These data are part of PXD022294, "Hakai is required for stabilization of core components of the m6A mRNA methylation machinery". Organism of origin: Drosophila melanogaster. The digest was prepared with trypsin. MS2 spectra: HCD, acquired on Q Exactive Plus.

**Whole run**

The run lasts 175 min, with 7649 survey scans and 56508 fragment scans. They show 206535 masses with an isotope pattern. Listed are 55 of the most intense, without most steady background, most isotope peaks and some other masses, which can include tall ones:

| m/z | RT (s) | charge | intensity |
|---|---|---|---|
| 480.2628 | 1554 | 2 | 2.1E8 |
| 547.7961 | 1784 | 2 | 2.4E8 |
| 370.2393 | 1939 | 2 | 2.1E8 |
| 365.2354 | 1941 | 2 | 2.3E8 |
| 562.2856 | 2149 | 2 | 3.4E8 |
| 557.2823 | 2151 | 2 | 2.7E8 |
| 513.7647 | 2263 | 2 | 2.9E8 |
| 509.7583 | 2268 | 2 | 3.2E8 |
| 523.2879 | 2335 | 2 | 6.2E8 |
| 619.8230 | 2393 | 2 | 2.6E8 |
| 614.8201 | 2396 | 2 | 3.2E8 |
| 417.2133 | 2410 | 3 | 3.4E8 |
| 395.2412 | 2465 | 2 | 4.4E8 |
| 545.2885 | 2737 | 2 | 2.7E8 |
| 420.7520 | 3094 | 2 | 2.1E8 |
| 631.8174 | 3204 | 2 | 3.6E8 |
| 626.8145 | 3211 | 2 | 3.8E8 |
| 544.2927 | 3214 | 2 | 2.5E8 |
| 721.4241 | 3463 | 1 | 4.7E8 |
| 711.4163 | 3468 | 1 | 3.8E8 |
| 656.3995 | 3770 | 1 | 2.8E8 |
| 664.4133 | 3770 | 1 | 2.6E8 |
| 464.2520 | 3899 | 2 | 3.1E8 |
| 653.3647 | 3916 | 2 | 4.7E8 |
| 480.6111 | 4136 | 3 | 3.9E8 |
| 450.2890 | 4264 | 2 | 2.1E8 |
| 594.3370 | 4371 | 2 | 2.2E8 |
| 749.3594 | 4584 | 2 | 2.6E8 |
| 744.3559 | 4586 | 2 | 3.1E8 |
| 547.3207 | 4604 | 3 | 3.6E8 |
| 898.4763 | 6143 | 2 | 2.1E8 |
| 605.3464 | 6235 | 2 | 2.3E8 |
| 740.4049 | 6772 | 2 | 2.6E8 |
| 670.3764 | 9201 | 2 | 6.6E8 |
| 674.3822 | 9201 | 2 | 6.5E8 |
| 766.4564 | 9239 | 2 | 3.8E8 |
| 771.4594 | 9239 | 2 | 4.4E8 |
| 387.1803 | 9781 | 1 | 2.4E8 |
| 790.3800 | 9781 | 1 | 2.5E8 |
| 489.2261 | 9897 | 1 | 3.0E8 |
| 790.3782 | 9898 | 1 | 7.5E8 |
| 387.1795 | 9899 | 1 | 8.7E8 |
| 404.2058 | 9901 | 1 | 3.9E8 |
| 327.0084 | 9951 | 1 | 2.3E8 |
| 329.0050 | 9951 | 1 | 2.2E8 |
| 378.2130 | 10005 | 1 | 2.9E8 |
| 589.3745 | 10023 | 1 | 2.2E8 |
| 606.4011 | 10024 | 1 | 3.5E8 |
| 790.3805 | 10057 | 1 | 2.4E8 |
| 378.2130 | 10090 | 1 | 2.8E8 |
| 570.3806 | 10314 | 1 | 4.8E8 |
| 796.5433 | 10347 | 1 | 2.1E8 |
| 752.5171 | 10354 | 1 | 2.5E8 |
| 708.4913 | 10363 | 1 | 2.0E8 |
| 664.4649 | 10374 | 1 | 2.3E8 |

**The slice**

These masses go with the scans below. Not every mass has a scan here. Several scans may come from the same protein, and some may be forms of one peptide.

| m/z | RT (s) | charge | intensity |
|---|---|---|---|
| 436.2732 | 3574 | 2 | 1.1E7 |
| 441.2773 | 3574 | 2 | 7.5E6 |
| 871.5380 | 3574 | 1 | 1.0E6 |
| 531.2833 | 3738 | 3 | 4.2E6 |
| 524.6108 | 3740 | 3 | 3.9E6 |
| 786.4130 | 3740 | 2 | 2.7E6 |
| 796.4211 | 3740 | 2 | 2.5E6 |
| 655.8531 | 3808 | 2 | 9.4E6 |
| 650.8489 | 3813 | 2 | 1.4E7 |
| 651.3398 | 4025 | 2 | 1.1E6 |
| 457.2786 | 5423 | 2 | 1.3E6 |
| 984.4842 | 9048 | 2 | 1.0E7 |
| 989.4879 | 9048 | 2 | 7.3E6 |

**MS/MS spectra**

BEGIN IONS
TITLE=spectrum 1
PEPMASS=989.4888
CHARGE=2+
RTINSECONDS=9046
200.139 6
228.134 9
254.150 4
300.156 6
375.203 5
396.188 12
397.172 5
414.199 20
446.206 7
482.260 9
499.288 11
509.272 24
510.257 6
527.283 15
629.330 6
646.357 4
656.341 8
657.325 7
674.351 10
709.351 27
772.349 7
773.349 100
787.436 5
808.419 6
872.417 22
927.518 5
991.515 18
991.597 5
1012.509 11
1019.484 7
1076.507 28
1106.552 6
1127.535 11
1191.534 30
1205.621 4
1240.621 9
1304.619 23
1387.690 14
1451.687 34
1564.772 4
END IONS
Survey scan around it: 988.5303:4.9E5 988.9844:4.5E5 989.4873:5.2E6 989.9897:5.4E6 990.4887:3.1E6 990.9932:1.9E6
Ion assignments:
y3 +NM[Oxidation]R[Label:13C(6)15N(4)] 446.206
y6 +PTE 773.349
y7 +V 872.417
y8 +F 1019.484
y9 +G 1076.507
y10 +D 1191.534
y11 +L 1304.619
y12 +F 1451.687
y13 +I 1564.772
b3 +EGI 300.156
b4 +N 414.199
b5 +I 527.283
b6 +F 674.351
b7 +L 787.436
b10 +DGF 1106.552
b11 +V 1205.621
y6-CH4SO 709.351
y7-CH4SO 808.419
y9-CH4SO 1012.509
y10-CH4SO 1127.535
y11-CH4SO 1240.621
y12-CH4SO 1387.690
b4-H2O 396.188
b4-NH3 397.172
b5-H2O 509.272
b5-NH3 510.257
b6-H2O 656.341
b6-NH3 657.325
a5 499.288
a6 646.357
int(IN-CO) 200.139
int(IN) 228.134
int(NIF) 375.203
Suggested sequence: EGINIFLDGFVPTENM[Oxidation]R[Label:13C(6)15N(4)] (near certain)

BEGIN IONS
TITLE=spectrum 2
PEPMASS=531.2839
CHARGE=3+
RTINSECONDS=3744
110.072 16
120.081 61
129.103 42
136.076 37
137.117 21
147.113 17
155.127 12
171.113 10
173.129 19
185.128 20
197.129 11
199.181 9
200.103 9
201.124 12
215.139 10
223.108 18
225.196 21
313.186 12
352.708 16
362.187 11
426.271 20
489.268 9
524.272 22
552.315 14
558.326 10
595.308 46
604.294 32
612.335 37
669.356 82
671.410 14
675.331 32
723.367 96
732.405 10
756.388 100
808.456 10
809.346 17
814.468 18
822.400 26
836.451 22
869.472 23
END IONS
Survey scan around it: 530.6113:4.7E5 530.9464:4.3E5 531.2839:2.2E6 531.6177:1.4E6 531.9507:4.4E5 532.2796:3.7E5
Ion assignments:
y1 +R[Label:13C(6)15N(4)] 185.128
y2 +Q 313.186
y3 +L 426.271
y5 +GE 612.335
y6 +G 669.356
y7 +S 756.388
y8 +L 869.472
b4 524.272
b5 +A 595.308
b6 +Q 723.367
b6(2+) 362.187
b7 +L 836.451
a7 808.456
int(LS-CO) 173.129
int(AQ) 200.103
int(LS) 201.124
Suggested sequence: DR[Label:13C(6)15N(4)]EIAQLSGGELQR[Label:13C(6)15N(4)] (near certain)

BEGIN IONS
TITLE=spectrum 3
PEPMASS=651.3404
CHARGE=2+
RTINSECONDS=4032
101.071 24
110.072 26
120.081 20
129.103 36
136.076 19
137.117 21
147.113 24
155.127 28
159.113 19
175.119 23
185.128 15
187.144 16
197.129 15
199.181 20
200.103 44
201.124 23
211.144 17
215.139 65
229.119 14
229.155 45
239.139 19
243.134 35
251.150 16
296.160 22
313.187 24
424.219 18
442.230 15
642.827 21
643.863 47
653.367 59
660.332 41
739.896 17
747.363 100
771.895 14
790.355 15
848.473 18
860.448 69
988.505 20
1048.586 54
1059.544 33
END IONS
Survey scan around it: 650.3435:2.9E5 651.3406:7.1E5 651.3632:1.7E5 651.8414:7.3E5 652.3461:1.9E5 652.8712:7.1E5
Ion assignments:
y1 +R 175.119
y6 660.332
y7 +S 747.363
y8 +L 860.448
y9 +Q 988.505
y10 +A 1059.544
b2 +EI 243.134
b4 +AQ 442.230
b3-H2O 296.160
b4-H2O 424.219
a2 215.139
p-NH3(2+) 642.827
int(IAQ) 313.187
imm(Q) 101.071
Suggested sequence: EIAQLSGGELQ[Deamidated]R (very likely)

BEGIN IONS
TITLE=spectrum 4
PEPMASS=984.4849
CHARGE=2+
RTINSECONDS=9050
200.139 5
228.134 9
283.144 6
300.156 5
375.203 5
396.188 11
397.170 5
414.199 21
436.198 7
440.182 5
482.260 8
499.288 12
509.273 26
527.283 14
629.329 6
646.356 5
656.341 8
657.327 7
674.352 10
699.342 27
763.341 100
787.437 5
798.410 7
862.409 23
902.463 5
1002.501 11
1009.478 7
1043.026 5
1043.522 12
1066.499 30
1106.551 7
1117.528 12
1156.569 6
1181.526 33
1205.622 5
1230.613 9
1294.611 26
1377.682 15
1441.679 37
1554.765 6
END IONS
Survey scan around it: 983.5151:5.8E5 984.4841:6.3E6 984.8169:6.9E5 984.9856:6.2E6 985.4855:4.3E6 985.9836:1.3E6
Relative to scan 1, this peptide measures about 10.01 Da lighter. Recurring here: scan 1's b3, b4, b5, b6, b7, b10 and b11. Shifted by that mass: scan 1's y3 to 436.198, y6 to 763.341, y7 to 862.409, y8 to 1009.478, y9 to 1066.499.
Ion assignments:
y3 +NM[Oxidation]R 436.198
y6 +PTE 763.341
y7 +V 862.409
y8 +F 1009.478
y9 +G 1066.499
y10 +D 1181.526
y11 +L 1294.611
y12 +F 1441.679
y13 +I 1554.765
b3 +EGI 300.156
b4 +N 414.199
b5 +I 527.283
b6 +F 674.352
b7 +L 787.437
b8 +D 902.463
b10 +GF 1106.551
b11 +V 1205.622
y6-CH4SO 699.342
y7-CH4SO 798.410
y9-CH4SO 1002.501
y10-CH4SO 1117.528
y11-CH4SO 1230.613
y12-CH4SO 1377.682
b4-H2O 396.188
b4-NH3 397.170
b5-H2O 509.273
b6-H2O 656.341
b6-NH3 657.327
a5 499.288
a6 646.356
int(IN-CO) 200.139
int(IN) 228.134
int(NIF) 375.203
Suggested sequence: EGINIFLDGFVPTENM[Oxidation]R (near certain)

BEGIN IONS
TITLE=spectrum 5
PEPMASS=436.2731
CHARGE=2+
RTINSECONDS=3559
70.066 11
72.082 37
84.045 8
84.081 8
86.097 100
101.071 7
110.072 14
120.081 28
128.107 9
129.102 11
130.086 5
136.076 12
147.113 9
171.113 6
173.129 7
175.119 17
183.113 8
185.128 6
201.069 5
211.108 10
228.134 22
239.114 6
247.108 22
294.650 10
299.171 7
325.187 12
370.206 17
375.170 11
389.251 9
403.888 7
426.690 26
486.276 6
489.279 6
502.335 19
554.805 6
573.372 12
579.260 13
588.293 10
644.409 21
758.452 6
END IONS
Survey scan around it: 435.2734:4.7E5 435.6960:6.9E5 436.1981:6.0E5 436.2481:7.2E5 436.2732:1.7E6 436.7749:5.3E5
Ion assignments:
y1 +R 175.119
y3 +TI 389.251
y4 +L 502.335
y5 +A 573.372
y6 +A 644.409
y7 +N 758.452
b2 +LN 228.134
b3 +A 299.171
b4 +A 370.206
b2-NH3 211.108
int(AL) 185.128
imm(L/I) 86.097
Suggested sequence: LNAALTIR (near certain)

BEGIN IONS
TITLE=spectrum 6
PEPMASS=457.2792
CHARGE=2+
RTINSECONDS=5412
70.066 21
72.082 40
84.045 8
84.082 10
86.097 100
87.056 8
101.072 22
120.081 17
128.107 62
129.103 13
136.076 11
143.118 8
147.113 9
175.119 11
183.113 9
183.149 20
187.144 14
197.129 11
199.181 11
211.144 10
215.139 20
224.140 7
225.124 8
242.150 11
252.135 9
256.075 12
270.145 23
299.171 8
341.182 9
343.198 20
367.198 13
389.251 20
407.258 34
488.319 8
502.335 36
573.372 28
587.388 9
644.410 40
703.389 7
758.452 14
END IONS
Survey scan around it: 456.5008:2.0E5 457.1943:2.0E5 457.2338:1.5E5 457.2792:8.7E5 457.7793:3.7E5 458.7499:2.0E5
Against scan 5, the neutral mass is about 42.01 Da heavier. Shared peaks include that scan's y1, y3, y4, y5, y6 and y7. Moved by the same mass: scan 5's b2 to 270.145, b3 to 341.182.
Ion assignments:
y1 +R 175.119
y3 +TI 389.251
y4 +L 502.335
y5 +A 573.372
y6 +A 644.410
y7 +N 758.452
b2 +[Acetyl]-LN 270.145
b3 +A 341.182
b2-H2O 252.135
a1 128.107
a2 242.150
int(LT-CO) 187.144
int(LT-H2O) 197.129
int(LT) 215.139
imm(L/I) 86.097
imm(N) 87.056
Suggested sequence: [Acetyl]-LNAALTIR (very likely)

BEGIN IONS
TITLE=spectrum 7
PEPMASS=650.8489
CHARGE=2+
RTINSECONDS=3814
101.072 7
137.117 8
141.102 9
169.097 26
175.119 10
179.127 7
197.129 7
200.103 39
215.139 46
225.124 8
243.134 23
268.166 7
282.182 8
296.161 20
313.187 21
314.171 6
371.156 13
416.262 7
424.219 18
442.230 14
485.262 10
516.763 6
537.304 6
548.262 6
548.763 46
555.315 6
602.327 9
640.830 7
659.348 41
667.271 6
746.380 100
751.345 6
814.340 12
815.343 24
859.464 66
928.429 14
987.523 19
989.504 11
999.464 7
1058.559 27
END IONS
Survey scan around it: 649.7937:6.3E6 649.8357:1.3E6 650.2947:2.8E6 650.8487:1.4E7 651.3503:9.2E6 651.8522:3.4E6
Relative to scan 3, this peptide measures about 0.98 Da lighter. The peaks in common include that scan's b2, b4 and y1. Moved by the same mass: scan 3's y6 to 659.348, y7 to 746.380, y8 to 859.464, y9 to 987.523, y10 to 1058.559.
Ion assignments:
y1 +R 175.119
y3 +LQ 416.262
y5 +GE 602.327
y6 +G 659.348
y7 +S 746.380
y8 +L 859.464
y9 +Q 987.523
y10 +A 1058.559
b2 +EI 243.134
b3 +A 314.171
b4 +Q 442.230
b5 +L 555.315
y9-H2O(2+) 485.262
b2-H2O 225.124
b3-H2O 296.161
b4-H2O 424.219
b5-H2O 537.304
a2 215.139
int(AQ) 200.103
int(IAQ) 313.187
imm(Q) 101.072
Suggested sequence: EIAQLSGGELQR (near certain)

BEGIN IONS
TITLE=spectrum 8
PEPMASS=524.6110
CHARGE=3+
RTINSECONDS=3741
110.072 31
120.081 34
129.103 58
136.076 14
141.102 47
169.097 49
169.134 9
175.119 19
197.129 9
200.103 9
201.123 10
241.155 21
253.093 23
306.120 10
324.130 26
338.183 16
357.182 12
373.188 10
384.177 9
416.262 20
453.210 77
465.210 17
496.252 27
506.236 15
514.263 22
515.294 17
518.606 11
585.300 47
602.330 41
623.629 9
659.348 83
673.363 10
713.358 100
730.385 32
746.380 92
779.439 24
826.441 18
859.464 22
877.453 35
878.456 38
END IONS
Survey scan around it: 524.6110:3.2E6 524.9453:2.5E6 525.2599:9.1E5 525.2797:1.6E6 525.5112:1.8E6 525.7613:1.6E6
Compared with scan 7, this peptide measures about 271.13 Da heavier. Recurring here: that scan's y1, y3, y5, y6, y7 and y8. Shifted by that mass: scan 7's b2 to 514.263 (b4 here), b3 to 585.300 (b5 here), b4 to 713.358 (b6 here), b5 to 826.441 (b7 here).
Ion assignments:
y1 +R 175.119
y3 +LQ 416.262
y5 +GE 602.330
y6 +G 659.348
y7 +S 746.380
y8 +L 859.464
b4 514.263
b5 +A 585.300
b6 +Q 713.358
b6(2+) 357.182
b7 +L 826.441
b4-H2O 496.252
a3 373.188
p-H2O(3+) 518.606
int(AQ) 200.103
int(LS) 201.123
Suggested sequence: DREIAQLSGGELQR (near certain)

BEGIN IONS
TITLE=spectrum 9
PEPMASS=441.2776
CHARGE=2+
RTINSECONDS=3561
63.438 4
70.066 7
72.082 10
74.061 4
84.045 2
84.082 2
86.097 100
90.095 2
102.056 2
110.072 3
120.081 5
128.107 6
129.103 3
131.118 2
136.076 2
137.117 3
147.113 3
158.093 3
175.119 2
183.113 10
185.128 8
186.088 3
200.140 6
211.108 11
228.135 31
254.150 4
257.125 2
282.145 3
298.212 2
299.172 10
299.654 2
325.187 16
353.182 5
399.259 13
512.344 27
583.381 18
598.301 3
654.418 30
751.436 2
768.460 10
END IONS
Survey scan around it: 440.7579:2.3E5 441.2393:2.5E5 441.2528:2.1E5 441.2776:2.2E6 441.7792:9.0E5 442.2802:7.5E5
Against scan 5, this peptide measures about 10.01 Da heavier. Shared peaks include that scan's b2 and b3. Shifted by that mass: that scan's y1 to 185.128, y3 to 399.259, y4 to 512.344, y5 to 583.381, y6 to 654.418.
Ion assignments:
y1 +R[Label:13C(6)15N(4)] 185.128
y2 +I 298.212
y3 +T 399.259
y4 +L 512.344
y5 +A 583.381
y6 +A 654.418
y7 +N 768.460
b2 +LN 228.135
b3 +A 299.172
y7-NH3 751.436
b2-NH3 211.108
b3-NH3 282.145
b4-NH3 353.182
a2 200.140
int(NA-CO) 158.093
int(NA) 186.088
int(NAA) 257.125
imm(T) 74.061
imm(L/I) 86.097
Suggested sequence: LNAALTIR[Label:13C(6)15N(4)] (near certain)

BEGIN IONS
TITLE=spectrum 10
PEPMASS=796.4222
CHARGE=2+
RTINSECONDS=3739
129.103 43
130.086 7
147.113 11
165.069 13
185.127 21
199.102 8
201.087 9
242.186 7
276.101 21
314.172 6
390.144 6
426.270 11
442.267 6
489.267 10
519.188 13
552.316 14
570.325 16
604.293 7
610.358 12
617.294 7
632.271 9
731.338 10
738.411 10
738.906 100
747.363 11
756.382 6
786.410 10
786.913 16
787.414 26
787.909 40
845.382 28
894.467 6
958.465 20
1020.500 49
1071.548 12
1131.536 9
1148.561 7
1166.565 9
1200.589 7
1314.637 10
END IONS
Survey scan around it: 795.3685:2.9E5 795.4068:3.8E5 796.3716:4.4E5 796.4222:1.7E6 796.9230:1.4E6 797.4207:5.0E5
Ion assignments: none made
Suggested sequence: unknown

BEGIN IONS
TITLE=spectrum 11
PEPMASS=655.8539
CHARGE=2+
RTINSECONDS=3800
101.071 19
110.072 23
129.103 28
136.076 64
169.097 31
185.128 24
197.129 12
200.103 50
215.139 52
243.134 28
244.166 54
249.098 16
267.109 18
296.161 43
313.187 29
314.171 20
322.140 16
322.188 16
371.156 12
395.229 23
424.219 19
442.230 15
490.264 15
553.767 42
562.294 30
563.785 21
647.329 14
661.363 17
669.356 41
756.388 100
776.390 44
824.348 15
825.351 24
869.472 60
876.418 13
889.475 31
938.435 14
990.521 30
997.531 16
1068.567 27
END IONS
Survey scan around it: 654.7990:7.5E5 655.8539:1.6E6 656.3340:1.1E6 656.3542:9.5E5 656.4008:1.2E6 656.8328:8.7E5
Against scan 7, this peptide measures about 10.01 Da heavier. Shared peaks include that scan's b2, b3 and b4. Shifted by that mass: scan 7's y1 to 185.128, y6 to 669.356, y8 to 869.472, y9 to 997.531, y10 to 1068.567.
Ion assignments:
y1 +R[Label:13C(6)15N(4)] 185.128
y2 +Q 313.187
y6 669.356
y8 +LS 869.472
y9 +Q 997.531
y10 +A 1068.567
b2 +EI 243.134
b3 +A 314.171
b4 +Q 442.230
b8 756.388
y9-H2O(2+) 490.264
b3-H2O 296.161
b4-H2O 424.219
a2 215.139
int(AQ) 200.103
imm(Q) 101.071
Suggested sequence: EIAQLSGGELQR[Label:13C(6)15N(4)] (near certain)

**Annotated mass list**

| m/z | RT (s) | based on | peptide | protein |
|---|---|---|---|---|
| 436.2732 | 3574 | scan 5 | LNAALTIR | pix |
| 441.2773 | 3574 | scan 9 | LNAALTIR[Label:13C(6)15N(4)] | pix |
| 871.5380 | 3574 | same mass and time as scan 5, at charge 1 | LNAALTIR | pix |
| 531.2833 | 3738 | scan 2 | DR[Label:13C(6)15N(4)]EIAQLSGGELQR[Label:13C(6)15N(4)] | pix |
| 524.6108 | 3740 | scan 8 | DREIAQLSGGELQR | pix |
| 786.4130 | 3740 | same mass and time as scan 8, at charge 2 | DREIAQLSGGELQR | pix |
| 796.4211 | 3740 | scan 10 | not assigned | - |
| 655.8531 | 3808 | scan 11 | EIAQLSGGELQR[Label:13C(6)15N(4)] | pix |
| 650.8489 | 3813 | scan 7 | EIAQLSGGELQR | pix |
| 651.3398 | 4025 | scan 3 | EIAQLSGGELQ[Deamidated]R | pix |
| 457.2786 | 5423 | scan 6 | [Acetyl]-LNAALTIR | pix |
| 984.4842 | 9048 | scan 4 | EGINIFLDGFVPTENM[Oxidation]R | pix |
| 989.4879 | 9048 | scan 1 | EGINIFLDGFVPTENM[Oxidation]R[Label:13C(6)15N(4)] | pix |

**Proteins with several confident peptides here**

- Scans 1, 2, 3, 4, 5, 6, 7, 8, 9 and 11: 4 peptides of Protein Pixie (pix, Q9VSS1). These scans cover residues 219-232, 261-268 and 315-331 of its 611 residues.